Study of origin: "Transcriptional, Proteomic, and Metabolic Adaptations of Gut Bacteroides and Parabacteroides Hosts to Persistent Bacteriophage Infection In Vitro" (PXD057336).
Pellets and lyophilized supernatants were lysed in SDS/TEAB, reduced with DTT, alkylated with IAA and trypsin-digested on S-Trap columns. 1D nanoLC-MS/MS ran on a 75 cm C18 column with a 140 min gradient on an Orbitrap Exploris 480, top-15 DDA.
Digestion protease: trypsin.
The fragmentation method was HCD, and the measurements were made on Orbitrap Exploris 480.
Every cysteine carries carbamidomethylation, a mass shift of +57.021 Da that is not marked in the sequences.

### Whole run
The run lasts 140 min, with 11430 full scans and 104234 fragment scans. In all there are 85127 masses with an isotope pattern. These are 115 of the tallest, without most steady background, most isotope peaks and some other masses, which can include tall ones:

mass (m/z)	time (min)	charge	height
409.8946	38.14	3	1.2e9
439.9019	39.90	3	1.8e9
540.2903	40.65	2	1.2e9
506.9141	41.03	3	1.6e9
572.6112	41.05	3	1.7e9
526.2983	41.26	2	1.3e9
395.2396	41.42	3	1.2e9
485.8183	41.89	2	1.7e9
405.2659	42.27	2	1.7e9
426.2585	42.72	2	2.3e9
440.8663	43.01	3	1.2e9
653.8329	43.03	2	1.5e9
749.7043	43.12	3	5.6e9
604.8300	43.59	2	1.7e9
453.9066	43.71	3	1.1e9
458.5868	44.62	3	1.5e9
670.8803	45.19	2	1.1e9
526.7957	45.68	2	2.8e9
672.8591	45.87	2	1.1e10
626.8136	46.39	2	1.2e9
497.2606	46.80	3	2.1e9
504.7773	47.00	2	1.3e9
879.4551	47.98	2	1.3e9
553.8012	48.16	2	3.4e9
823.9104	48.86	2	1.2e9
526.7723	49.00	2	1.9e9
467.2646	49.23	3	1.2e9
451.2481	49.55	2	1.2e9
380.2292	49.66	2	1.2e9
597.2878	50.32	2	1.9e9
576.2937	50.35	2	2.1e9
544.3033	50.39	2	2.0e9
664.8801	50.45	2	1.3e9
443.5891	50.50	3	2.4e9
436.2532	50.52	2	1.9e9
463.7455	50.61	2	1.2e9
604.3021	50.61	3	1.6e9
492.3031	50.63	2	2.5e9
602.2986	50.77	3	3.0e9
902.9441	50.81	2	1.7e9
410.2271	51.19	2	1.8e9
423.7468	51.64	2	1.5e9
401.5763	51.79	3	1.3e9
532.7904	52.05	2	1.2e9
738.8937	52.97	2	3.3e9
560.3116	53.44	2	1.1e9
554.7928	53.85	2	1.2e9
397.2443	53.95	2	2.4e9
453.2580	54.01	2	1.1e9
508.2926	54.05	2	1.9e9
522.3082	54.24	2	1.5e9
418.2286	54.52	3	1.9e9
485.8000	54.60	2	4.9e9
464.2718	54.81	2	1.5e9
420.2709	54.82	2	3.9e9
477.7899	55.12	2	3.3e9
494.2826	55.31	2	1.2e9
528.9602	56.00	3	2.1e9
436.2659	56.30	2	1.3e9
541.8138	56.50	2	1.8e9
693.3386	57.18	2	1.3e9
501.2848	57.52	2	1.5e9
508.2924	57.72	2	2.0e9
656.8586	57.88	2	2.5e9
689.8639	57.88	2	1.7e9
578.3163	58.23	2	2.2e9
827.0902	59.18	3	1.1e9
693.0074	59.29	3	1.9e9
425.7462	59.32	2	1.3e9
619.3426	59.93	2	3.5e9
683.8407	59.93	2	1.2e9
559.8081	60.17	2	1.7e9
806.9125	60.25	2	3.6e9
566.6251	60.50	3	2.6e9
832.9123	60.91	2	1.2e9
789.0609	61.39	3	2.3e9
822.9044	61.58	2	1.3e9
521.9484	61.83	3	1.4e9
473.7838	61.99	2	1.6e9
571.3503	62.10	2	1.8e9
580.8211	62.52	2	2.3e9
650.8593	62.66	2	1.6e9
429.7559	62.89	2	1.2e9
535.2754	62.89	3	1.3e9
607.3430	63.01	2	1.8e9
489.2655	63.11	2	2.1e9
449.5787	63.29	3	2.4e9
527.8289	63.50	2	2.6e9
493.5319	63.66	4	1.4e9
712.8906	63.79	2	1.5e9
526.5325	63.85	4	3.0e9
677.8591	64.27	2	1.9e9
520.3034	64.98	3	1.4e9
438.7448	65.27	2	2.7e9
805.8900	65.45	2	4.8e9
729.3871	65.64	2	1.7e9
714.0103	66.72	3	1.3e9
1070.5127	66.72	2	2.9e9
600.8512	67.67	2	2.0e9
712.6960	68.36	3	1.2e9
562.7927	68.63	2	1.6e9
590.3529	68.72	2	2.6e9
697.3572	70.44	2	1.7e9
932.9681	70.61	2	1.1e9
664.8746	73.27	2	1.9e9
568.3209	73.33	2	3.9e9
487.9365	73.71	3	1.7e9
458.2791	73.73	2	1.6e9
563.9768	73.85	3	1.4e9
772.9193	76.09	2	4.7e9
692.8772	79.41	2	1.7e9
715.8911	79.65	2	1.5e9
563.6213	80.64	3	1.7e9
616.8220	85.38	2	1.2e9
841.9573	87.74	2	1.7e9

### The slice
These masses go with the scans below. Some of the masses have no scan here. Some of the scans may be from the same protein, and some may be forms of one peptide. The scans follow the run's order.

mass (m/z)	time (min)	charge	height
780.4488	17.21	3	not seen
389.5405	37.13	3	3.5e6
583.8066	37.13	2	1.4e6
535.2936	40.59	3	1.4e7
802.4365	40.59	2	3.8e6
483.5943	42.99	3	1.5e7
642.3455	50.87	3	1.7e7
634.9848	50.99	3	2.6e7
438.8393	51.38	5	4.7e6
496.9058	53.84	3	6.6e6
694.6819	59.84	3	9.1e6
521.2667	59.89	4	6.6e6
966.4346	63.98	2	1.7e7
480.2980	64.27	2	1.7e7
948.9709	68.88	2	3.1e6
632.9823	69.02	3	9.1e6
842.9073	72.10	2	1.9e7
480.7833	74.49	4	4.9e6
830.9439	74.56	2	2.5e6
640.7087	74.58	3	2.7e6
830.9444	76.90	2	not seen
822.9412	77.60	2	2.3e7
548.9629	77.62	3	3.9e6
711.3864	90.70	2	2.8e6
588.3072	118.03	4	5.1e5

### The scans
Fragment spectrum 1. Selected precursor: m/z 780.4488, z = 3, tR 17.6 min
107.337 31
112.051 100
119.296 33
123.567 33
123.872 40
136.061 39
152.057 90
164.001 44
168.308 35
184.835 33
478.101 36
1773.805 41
Explained peaks: no ion series assigned
Shortlist: unknown

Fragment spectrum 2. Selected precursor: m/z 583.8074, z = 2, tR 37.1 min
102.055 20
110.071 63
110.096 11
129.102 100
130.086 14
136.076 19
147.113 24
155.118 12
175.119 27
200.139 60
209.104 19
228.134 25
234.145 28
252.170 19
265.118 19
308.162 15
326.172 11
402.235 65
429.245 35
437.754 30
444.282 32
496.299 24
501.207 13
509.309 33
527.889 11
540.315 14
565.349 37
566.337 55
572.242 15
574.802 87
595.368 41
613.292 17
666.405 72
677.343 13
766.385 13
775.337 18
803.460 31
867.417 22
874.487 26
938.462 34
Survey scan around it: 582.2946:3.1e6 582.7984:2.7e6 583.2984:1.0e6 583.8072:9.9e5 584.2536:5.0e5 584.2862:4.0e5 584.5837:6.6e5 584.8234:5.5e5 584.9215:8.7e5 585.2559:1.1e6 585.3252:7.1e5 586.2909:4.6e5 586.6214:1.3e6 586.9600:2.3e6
Explained peaks:
  175.119 y1
  496.299 y4
  595.368 y5
  666.405 y6
  803.460 y7
  402.235 y7++
  437.754 y8++
  501.207 b4
  572.242 b5
  429.245 y8-NH3++
  102.055 a1
  265.118 a2
  574.802 parent-H2O++
  209.104 internal AH
  110.071 immonium H
  136.076 immonium Y
Shortlist:
#1 EYAHAVAHIR: firm

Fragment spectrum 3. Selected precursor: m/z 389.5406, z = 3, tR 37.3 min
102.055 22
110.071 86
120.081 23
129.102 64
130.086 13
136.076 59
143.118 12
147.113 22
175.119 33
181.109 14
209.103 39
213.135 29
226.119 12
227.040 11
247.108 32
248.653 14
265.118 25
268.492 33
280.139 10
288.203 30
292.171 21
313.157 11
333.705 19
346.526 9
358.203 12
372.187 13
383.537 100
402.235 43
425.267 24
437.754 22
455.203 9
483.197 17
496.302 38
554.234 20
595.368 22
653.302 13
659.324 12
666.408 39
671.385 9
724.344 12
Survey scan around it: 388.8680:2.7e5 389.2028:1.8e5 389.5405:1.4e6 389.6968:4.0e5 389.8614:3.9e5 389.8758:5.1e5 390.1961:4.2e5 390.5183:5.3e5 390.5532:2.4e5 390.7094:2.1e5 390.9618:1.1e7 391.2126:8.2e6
The same neutral mass as scan 2, in a different charge state and at about the same time. Recurring here: scan 2's y1, y4, y5, y6, y7++ and y8++.
Explained peaks:
  175.119 y1
  288.203 y2
  213.135 y3++
  496.302 y4
  248.653 y4++
  595.368 y5
  666.408 y6
  333.705 y6++
  402.235 y7++
  268.492 y7+++
  437.754 y8++
  292.171 y8+++
  346.526 y9+++
  483.197 b4-H2O
  554.234 b5-H2O
  653.302 b6-H2O
  724.344 b7-H2O
  102.055 a1
  265.118 a2
  383.537 parent-H2O+++
  181.109 internal AH-CO
  209.103 internal AH
  280.139 internal AHA
  110.071 immonium H
  136.076 immonium Y
Shortlist:
#1 EYAHAVAHIR: firm

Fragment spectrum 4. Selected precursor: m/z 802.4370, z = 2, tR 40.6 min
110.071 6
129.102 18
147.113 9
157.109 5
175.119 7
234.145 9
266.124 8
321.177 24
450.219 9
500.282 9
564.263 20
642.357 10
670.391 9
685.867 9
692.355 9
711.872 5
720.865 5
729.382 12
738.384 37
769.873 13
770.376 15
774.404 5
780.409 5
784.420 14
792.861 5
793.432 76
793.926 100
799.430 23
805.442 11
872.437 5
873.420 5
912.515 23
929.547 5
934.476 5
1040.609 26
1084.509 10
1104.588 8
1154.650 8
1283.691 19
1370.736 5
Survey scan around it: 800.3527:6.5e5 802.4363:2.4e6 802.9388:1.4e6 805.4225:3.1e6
Explained peaks:
  147.113 y1
  234.145 y2
  321.177 y3
  450.219 y4
  564.263 y5
  692.355 y6
  805.442 y7
  934.476 y8
  1104.588 y10
  500.282 b4
  670.391 b6
  799.430 b7
  912.515 b8
  1040.609 b9
  1154.650 b10
  1283.691 b11
  642.357 b11++
  1370.736 b12
  685.867 b12++
  729.382 b13++
  129.102 y1-H2O
  720.865 b13-NH3++
  793.432 parent-H2O++
  793.926 parent-NH3++
Shortlist:
#1 RLTEGIELKNESSK: firm

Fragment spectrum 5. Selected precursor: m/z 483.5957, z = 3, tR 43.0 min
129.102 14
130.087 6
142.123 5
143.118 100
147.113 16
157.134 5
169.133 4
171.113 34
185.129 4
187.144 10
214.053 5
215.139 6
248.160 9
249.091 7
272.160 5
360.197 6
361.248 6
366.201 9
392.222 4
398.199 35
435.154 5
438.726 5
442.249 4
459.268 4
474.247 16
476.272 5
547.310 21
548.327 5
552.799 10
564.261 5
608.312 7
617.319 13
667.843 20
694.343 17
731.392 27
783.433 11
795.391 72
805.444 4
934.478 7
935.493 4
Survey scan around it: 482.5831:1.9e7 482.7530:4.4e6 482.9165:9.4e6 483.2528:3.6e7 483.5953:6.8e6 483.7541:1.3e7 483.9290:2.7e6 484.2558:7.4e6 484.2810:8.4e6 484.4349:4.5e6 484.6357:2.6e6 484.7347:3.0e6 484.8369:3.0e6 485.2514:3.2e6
Explained peaks:
  147.113 y1
  564.261 y5
  805.444 y7
  934.478 y8
  552.799 y10++
  617.319 y11++
  667.843 y12++
  215.139 b2
  129.102 y1-H2O
  130.087 y1-NH3
  608.312 y11-H2O++
  187.144 a2
Shortlist:
#1 LTEGIELKNESSK via the M+1 peak: firm

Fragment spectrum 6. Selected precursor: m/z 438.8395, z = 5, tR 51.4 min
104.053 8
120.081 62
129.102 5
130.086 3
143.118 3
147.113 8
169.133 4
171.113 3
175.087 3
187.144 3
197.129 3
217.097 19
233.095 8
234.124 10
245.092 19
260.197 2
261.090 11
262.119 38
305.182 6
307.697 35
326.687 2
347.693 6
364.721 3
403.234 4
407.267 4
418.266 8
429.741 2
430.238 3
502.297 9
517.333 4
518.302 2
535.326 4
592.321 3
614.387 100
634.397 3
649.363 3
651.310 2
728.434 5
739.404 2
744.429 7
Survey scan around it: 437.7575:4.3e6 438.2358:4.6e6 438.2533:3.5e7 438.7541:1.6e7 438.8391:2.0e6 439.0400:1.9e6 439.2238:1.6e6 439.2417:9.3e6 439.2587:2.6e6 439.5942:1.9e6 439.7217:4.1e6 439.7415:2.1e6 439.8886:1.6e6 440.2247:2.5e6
Explained peaks: no ion series assigned
Shortlist: no peptide assigned

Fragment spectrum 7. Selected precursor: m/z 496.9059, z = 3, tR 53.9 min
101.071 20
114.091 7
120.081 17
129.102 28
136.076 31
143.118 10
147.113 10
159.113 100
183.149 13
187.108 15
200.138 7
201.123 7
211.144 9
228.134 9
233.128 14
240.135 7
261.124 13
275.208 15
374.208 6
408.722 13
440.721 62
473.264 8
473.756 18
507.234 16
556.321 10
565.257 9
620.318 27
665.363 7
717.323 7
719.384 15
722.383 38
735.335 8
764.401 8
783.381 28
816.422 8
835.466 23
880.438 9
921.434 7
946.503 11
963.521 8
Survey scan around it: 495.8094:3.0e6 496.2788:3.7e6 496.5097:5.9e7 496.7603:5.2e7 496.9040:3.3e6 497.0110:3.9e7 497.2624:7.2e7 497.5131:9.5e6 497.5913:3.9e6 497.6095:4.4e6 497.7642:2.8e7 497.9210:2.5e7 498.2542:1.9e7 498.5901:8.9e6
Explained peaks:
  835.466 y6
  963.521 y7
  946.503 y7-NH3
  473.264 y7-H2O++
  101.071 immonium Q
  120.081 immonium F
Shortlist:
#1 [-17.0265]-QDPAMQKFRDNR: tentative
Probably mixed in: LPYLANM[+15.9949]R (2+), giving b2 211.144, b3 374.208, y4 507.234, y5 620.318, y6 783.381, y7 880.438

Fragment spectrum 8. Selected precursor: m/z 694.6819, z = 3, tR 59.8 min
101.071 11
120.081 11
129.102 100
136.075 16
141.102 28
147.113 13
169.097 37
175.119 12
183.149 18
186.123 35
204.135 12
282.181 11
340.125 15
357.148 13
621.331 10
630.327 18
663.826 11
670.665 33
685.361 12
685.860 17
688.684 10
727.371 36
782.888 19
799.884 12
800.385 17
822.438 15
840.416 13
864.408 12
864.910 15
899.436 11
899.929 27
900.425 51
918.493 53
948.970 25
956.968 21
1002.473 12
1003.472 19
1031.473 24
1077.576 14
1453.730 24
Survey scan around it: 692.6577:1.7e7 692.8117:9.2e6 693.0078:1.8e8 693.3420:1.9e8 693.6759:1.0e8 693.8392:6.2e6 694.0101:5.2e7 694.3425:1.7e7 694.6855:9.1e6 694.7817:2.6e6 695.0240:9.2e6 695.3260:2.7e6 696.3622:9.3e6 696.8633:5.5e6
Explained peaks:
  175.119 y1
  822.438 y6
  621.331 y10++
  1453.730 y12
  727.371 y12++
  948.970 y16++
  186.123 b2
  782.888 y13-NH3++
  169.097 b2-NH3
  688.684 parent-H2O+++
  101.071 immonium Q
  120.081 immonium F
  136.075 immonium Y
Shortlist:
#1 GKTDVQPDFSGKEYLLER: good

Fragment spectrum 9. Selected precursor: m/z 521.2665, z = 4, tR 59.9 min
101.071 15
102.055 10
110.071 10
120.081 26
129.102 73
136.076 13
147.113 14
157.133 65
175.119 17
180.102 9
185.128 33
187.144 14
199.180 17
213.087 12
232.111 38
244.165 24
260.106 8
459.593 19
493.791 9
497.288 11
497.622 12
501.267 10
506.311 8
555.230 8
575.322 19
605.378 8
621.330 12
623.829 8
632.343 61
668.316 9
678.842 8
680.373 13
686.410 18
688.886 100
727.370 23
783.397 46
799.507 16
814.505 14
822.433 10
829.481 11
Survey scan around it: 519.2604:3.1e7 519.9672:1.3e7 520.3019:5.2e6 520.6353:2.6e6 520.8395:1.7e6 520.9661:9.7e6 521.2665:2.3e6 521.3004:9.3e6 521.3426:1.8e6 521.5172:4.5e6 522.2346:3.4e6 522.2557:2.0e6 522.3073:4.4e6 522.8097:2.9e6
Same neutral mass as scan 8, in a different charge state and at about the same time. Shared peaks include scan 8's y1, y6, y10++ and y12++.
Explained peaks:
  175.119 y1
  822.433 y6
  621.330 y10++
  678.842 y11++
  727.370 y12++
  501.267 b5
  101.071 immonium Q
  102.055 immonium E
  120.081 immonium F
  136.076 immonium Y
Shortlist:
#1 GKTDVQPDFSGKEYLLER: good

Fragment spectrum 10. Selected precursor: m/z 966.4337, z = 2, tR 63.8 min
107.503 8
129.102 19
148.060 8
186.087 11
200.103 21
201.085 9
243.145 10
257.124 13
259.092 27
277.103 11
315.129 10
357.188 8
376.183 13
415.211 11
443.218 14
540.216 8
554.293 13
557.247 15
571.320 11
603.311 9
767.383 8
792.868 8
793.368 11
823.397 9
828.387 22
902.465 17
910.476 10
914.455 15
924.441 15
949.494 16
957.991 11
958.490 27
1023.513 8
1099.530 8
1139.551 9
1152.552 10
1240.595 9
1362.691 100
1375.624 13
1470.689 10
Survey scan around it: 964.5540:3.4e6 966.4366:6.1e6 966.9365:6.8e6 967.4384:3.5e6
Explained peaks:
  148.060 y1
  277.103 y2
  1375.624 y12
  200.103 b2
  257.124 b3
  557.247 b5
  767.383 b7
  1139.551 b10
  1240.595 b11
  1470.689 b13
  792.868 b14++
  828.387 b15++
  259.092 y2-H2O
  540.216 b5-NH3
  315.129 internal ENA
  793.368 b14++ iso1
Shortlist:
#1 AQGWNPLKDETTENAEE: firm

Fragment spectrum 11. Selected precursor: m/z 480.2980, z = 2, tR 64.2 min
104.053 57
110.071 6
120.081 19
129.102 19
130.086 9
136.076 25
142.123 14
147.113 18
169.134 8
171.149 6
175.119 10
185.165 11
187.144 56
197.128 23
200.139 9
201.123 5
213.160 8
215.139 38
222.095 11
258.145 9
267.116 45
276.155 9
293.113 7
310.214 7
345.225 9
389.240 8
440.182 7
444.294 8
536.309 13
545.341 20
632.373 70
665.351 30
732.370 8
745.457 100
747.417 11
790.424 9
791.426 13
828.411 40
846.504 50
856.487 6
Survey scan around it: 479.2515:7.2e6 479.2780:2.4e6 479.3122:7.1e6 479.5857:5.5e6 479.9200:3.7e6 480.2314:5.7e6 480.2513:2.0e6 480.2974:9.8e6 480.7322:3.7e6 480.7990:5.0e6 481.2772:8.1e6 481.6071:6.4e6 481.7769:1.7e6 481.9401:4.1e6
Explained peaks:
  175.119 y1
  345.225 y3
  444.294 y4
  545.341 y5
  632.373 y6
  745.457 y7
  846.504 y8
  215.139 b2
  197.128 b2-H2O
  310.214 b3-H2O
  187.144 a2
  201.123 internal LS
  258.145 internal TVG
Shortlist:
#1 ITLSTVGLR: fair
#2 ITLSLERK: speculative
More than one sequence is compatible with the scan.
Probably mixed in: MYEFLEK (2+), giving y1 147.113, y2 276.155, y3 389.240, y4 536.309, y5 665.351, y6 828.411

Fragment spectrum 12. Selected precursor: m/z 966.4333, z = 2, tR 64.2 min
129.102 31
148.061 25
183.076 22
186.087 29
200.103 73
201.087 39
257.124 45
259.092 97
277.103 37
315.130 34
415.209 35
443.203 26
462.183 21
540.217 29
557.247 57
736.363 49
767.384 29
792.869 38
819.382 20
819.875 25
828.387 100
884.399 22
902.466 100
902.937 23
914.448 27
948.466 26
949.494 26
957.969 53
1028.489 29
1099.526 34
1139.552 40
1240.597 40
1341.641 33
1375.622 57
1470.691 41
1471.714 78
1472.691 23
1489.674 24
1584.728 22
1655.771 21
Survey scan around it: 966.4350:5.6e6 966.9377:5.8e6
Same precursor as scan 10 and at about the same time. Shared peaks include that scan's b10, b11, b13, b14++, b15++, y1, y2 and y12.
Explained peaks:
  148.061 y1
  277.103 y2
  462.183 y4
  1375.622 y12
  1489.674 y13
  200.103 b2
  257.124 b3
  443.203 b4
  557.247 b5
  767.384 b7
  1139.552 b10
  1240.597 b11
  1341.641 b12
  1470.691 b13
  1584.728 b14
  792.869 b14++
  1655.771 b15
  828.387 b15++
  259.092 y2-H2O
  183.076 b2-NH3
  540.217 b5-NH3
  819.382 b15-H2O++
  819.875 b15-NH3++
  884.399 b16-NH3++
  415.209 a4
  186.087 internal QG
  201.087 internal AE
  315.130 internal ENA
Shortlist:
#1 AQGWNPLKDETTENAEE: firm

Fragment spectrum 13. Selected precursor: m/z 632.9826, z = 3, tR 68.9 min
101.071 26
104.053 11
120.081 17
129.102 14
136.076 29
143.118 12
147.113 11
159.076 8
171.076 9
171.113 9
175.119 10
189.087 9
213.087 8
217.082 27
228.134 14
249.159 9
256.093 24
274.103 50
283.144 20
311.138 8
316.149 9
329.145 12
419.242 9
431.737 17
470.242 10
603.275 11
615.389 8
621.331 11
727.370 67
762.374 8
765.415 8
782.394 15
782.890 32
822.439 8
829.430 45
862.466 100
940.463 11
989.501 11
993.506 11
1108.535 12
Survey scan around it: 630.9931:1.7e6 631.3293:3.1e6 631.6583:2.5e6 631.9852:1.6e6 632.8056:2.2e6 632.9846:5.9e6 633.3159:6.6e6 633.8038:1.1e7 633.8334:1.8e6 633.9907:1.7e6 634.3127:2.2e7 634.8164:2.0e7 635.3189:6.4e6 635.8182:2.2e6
Against scan 8, the neutral mass is about 185.10 Da lighter. Recurring here: scan 8's y1, y6, y10++ and y12++.
Explained peaks:
  175.119 y1
  822.439 y6
  621.331 y10++
  727.370 y12++
  217.082 b2
  316.149 b3
  782.394 y13-H2O++
  782.890 y13-NH3++
  189.087 a2
  101.071 immonium Q
  120.081 immonium F
  136.076 immonium Y
Shortlist:
#1 TDVQPDFSGKEYLLER: good
Probably mixed in: ASDMPYNIDLK (2+), giving y1 147.113, b2 159.076, b3 274.103, y6 765.415, y7 862.466, y8 993.506, y9 1108.535

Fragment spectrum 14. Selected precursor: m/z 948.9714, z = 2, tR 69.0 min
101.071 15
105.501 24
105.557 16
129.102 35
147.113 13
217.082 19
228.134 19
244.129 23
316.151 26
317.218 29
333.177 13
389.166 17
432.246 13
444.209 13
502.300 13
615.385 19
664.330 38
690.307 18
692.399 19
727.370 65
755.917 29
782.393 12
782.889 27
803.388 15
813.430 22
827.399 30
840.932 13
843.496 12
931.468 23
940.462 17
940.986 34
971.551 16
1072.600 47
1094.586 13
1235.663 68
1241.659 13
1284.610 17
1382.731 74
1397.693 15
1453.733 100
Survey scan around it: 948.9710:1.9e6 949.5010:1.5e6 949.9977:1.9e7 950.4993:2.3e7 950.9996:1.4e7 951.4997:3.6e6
The same neutral mass as scan 13, in a different charge state and at about the same time. The peaks in common include scan 13's b2, b3 and y12++.
Explained peaks:
  1094.586 y9
  1241.659 y10
  1453.733 y12
  727.370 y12++
  840.932 y14++
  217.082 b2
  316.151 b3
  444.209 b4
  782.393 y13-H2O++
  782.889 y13-NH3++
  940.462 parent-NH3++
  101.071 immonium Q
Shortlist:
#1 TDVQPDFSGKEYLLER: good

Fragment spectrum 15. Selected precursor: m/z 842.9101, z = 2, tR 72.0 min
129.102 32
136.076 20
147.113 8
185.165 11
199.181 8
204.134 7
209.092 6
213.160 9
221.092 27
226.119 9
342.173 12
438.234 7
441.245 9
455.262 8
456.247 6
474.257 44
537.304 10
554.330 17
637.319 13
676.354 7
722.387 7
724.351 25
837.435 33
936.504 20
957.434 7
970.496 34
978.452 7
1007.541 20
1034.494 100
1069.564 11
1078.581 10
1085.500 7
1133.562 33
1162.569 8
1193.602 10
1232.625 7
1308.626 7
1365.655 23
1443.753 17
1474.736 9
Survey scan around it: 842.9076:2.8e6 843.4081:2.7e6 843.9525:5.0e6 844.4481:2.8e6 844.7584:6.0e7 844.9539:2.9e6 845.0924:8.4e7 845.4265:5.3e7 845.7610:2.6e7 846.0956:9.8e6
Explained peaks:
  147.113 y1
  474.257 y4
  637.319 y5
  724.351 y6
  837.435 y7
  936.504 y8
  1007.541 y9
  1078.581 y10
  1193.602 y11
  1365.655 y13
  221.092 b2
  129.102 y1-H2O
  456.247 y4-H2O
  185.165 internal VL-CO
  213.160 internal VL
  136.076 immonium Y
Shortlist:
#1 YGVGDDAAVLSYPTEK: firm

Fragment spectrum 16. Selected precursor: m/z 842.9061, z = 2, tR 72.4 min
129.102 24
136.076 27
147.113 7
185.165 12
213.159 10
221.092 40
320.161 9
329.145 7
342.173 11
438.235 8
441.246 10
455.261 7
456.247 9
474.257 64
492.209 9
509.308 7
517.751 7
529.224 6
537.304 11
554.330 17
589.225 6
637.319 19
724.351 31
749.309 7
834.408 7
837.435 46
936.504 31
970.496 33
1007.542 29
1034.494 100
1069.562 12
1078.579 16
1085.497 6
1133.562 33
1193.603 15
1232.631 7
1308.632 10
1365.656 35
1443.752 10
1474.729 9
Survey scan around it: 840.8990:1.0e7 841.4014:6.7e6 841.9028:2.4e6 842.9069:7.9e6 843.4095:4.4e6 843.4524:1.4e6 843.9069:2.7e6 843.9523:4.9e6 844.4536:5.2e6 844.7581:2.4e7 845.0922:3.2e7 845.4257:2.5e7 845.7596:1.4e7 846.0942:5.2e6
Same precursor as scan 15 and at about the same time. Shared peaks include that scan's y5, y6, y7, y8, y9, y10, y11 and y13.
Explained peaks:
  147.113 y1
  474.257 y4
  637.319 y5
  724.351 y6
  837.435 y7
  936.504 y8
  1007.542 y9
  1078.579 y10
  1193.603 y11
  1365.656 y13
  221.092 b2
  320.161 b3
  492.209 b5
  749.309 b8
  129.102 y1-H2O
  456.247 y4-H2O
  589.225 b6-H2O
  185.165 internal VL-CO
  213.159 internal VL
  329.145 internal GVGD
  136.076 immonium Y
Shortlist:
#1 YGVGDDAAVLSYPTEK: firm

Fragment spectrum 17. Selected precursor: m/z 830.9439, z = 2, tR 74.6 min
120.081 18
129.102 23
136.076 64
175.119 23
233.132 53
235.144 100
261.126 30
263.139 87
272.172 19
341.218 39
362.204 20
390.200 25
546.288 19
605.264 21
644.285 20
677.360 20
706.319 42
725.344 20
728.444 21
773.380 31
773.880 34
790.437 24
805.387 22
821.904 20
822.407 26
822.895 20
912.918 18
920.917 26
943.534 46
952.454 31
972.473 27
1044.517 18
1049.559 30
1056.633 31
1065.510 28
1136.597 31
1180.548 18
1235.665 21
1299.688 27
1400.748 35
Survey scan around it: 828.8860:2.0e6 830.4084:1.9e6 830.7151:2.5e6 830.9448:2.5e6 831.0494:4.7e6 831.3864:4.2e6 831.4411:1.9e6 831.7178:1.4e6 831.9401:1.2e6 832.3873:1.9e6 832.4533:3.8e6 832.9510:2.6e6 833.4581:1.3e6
Explained peaks:
  175.119 y1
  728.444 y7
  943.534 y9
  1299.688 y12
  1400.748 y13
  261.126 b2
  605.264 b5
  233.132 a2
Shortlist:
#1 M[+15.9949]ITNELNTGLVNAVR: good
Probably mixed in: YVVM[+15.9949]SAPSKDDTPMFVCGVNEK (3+), giving b2 263.139, y3 390.200, y5 546.288, y6 706.319, y7 805.387, y8 952.454, y10 1180.548

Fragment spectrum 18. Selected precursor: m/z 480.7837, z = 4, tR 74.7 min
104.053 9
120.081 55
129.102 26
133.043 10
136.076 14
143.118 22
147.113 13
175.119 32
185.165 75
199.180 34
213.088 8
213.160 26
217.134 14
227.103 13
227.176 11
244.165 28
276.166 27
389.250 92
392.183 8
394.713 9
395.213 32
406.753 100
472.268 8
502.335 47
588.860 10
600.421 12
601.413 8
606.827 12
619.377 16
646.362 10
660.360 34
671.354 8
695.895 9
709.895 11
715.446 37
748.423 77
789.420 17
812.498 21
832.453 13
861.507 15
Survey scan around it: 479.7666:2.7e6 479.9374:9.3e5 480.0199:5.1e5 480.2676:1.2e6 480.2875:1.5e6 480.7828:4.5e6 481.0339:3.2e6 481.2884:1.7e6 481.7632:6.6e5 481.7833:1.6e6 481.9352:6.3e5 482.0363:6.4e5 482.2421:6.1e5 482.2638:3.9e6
Explained peaks:
  175.119 y1
  276.166 y2
  389.250 y3
  502.335 y4
  227.176 b2
  660.360 b12++
  709.895 b13++
  199.180 a2
  133.043 immonium C(cam)
Shortlist:
#1 LIGHITKPELGCVLITR: good

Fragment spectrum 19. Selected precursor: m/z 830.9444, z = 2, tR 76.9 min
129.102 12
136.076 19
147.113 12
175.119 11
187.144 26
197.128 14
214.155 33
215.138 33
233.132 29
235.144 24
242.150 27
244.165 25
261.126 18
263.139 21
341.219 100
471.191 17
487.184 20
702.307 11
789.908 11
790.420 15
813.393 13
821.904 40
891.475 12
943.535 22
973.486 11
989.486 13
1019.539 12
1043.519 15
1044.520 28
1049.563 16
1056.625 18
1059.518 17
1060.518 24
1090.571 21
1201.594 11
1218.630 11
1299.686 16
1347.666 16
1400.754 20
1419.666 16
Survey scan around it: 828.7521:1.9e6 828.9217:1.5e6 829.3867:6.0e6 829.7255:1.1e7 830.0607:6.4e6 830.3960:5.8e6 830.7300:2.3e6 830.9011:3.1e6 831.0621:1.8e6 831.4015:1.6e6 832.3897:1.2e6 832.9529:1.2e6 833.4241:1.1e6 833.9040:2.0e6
Same precursor as scan 17, but 2 min later. Recurring here: scan 17's b2, y1, y9, y12 and y13.
Explained peaks:
  175.119 y1
  943.535 y9
  1056.625 y10
  1299.686 y12
  1400.754 y13
  261.126 b2
  197.128 b2-CH4SO
  233.132 a2
Shortlist:
#1 M[+15.9949]ITNELNTGLVNAVR: good

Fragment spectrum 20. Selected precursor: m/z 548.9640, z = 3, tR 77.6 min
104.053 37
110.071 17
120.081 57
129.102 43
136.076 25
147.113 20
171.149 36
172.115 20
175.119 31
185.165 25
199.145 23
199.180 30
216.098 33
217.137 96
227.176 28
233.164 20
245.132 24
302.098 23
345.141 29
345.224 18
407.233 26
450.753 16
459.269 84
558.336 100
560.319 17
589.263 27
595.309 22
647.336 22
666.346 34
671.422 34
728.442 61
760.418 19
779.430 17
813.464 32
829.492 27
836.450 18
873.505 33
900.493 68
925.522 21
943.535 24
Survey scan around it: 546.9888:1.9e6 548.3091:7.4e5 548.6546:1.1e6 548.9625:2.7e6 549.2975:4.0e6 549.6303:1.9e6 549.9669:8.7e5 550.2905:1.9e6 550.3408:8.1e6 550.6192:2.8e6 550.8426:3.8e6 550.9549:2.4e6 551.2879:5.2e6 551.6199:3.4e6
Against scan 17, the neutral mass is about 16.00 Da lighter. The peaks in common include scan 17's y1, y7 and y9. Shifted by that mass: scan 17's b5 to 589.263.
Explained peaks:
  175.119 y1
  345.224 y3
  459.269 y4
  558.336 y5
  671.422 y6
  728.442 y7
  829.492 y8
  943.535 y9
  245.132 b2
  589.263 b5
  925.522 y9-H2O
  217.137 a2
  216.098 internal TN
  345.141 internal TNE
  104.053 immonium M
Shortlist:
#1 MITNELNTGLVNAVR: firm

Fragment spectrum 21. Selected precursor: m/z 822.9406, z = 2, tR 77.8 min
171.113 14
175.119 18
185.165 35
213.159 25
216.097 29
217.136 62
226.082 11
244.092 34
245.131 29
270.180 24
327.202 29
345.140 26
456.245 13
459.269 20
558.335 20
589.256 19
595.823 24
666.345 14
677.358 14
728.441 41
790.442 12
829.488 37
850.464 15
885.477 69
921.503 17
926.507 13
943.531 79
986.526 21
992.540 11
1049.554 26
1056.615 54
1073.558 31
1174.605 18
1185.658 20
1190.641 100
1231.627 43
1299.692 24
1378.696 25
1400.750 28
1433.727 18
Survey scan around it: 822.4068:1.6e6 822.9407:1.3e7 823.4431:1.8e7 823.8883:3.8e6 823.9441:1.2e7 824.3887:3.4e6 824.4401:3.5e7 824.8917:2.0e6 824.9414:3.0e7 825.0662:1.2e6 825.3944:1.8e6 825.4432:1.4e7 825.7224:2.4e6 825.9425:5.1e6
Same neutral mass as scan 20, at another charge and at about the same time. Shared peaks include that scan's b2, y1, y4, y5, y7, y8 and y9.
Explained peaks:
  175.119 y1
  459.269 y4
  558.335 y5
  728.441 y7
  829.488 y8
  943.531 y9
  1056.615 y10
  1185.658 y11
  1299.692 y12
  1400.750 y13
  245.131 b2
  926.507 y9-NH3
  217.136 a2
  171.113 internal GL
  216.097 internal TN
  226.082 internal NE-H2O
  244.092 internal NE
  270.180 internal GLV
  345.140 internal TNE
Shortlist:
#1 MITNELNTGLVNAVR: firm
Probably mixed in: IVNEPTAAALAYGLDK (2+), giving b2 213.159, b3 327.202, b4 456.245, y6 666.345, y8 850.464, y9 921.503, y10 992.540, y12 1190.641, y14 1433.727

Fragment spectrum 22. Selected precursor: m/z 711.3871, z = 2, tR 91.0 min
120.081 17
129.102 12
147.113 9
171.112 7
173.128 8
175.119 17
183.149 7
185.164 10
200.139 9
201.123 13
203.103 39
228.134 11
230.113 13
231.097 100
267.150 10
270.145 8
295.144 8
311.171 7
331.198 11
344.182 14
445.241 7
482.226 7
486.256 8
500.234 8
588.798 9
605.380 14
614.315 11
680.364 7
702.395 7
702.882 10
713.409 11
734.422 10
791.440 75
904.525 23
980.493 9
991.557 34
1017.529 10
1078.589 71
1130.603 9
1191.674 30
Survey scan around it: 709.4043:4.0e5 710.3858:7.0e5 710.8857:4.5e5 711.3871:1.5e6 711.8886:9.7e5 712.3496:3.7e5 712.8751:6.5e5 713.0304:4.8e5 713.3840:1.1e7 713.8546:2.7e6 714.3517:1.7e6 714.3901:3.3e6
Explained peaks:
  175.119 y1
  605.380 y5
  734.422 y6
  791.440 y7
  904.525 y8
  991.557 y9
  1078.589 y10
  1191.674 y11
  231.097 b2
  344.182 b3
  500.234 b5-H2O
  203.103 a2
  171.112 internal LG
  173.128 internal IS-CO
  201.123 internal IS
  120.081 immonium F
Shortlist:
#1 TEISSLGEFGLIR: firm

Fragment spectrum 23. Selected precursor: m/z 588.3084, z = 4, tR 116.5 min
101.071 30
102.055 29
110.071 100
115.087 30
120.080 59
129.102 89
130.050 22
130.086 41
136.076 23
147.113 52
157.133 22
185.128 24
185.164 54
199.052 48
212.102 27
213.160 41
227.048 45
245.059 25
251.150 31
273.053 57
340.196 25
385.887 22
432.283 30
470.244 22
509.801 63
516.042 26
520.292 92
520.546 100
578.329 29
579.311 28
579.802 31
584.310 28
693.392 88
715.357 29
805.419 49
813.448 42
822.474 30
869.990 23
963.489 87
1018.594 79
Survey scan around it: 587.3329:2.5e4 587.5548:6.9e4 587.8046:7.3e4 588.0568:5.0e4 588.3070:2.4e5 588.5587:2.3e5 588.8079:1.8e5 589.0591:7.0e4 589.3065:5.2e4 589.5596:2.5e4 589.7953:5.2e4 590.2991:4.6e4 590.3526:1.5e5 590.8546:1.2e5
Explained peaks: no ion series assigned
Shortlist: no peptide assigned

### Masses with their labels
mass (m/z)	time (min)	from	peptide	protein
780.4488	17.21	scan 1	unassigned	-
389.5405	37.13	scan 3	EYAHAVAHIR	Transcription regulator BetR N-terminal domain-containing protein (A0A3E4KS87)
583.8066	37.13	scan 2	EYAHAVAHIR	Transcription regulator BetR N-terminal domain-containing protein (A0A3E4KS87)
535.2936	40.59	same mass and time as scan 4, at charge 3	RLTEGIELKNESSK	thiL
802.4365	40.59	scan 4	RLTEGIELKNESSK	thiL
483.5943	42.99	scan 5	LTEGIELKNESSK via the M+1 peak	thiL
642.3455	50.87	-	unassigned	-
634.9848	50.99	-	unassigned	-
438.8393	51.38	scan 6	unassigned	-
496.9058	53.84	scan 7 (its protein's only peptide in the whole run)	[-17.0265]-QDPAMQKFRDNR (only a guess)	alpha-L-fucosidase (Q8A3I4), if the peptide is right (rests on one peptide)
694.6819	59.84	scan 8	GKTDVQPDFSGKEYLLER	thiL
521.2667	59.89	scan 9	GKTDVQPDFSGKEYLLER	thiL
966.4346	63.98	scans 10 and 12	AQGWNPLKDETTENAEE	thiL
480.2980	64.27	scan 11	ITLSTVGLR (uncertain)	rlmN, if the peptide is right
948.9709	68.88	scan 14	TDVQPDFSGKEYLLER	thiL
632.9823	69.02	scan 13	TDVQPDFSGKEYLLER	thiL
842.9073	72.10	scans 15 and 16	YGVGDDAAVLSYPTEK	thiL
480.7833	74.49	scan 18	LIGHITKPELGCVLITR	thiL
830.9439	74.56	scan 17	M[+15.9949]ITNELNTGLVNAVR	Transcription regulator BetR N-terminal domain-containing protein (A0A3E4KS87)
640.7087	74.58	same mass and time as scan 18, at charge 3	LIGHITKPELGCVLITR	thiL
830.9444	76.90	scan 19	M[+15.9949]ITNELNTGLVNAVR	Transcription regulator BetR N-terminal domain-containing protein (A0A3E4KS87)
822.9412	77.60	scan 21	MITNELNTGLVNAVR	Transcription regulator BetR N-terminal domain-containing protein (A0A3E4KS87)
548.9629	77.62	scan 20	MITNELNTGLVNAVR	Transcription regulator BetR N-terminal domain-containing protein (A0A3E4KS87)
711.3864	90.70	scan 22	TEISSLGEFGLIR	thiL
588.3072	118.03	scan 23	unassigned	-

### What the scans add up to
- Scans 2, 3, 17, 19, 20 and 21: 2 peptides of Transcription regulator BetR N-terminal domain-containing protein (DWX27_01595, A0A3E4KS87, Bacteroides intestinalis). These scans cover residues 1-15 and 168-177 of its 319 residues.
- Scans 4, 5, 8, 9, 10, 12, 13, 14, 15, 16, 18 and 22: 8 peptides of Thiamine-monophosphate kinase (thiL, A0A3E4KQN7, Bacteroides intestinalis). These scans cover residues 3-45, 189-206, 309-325 and 334-350 of its 350 residues.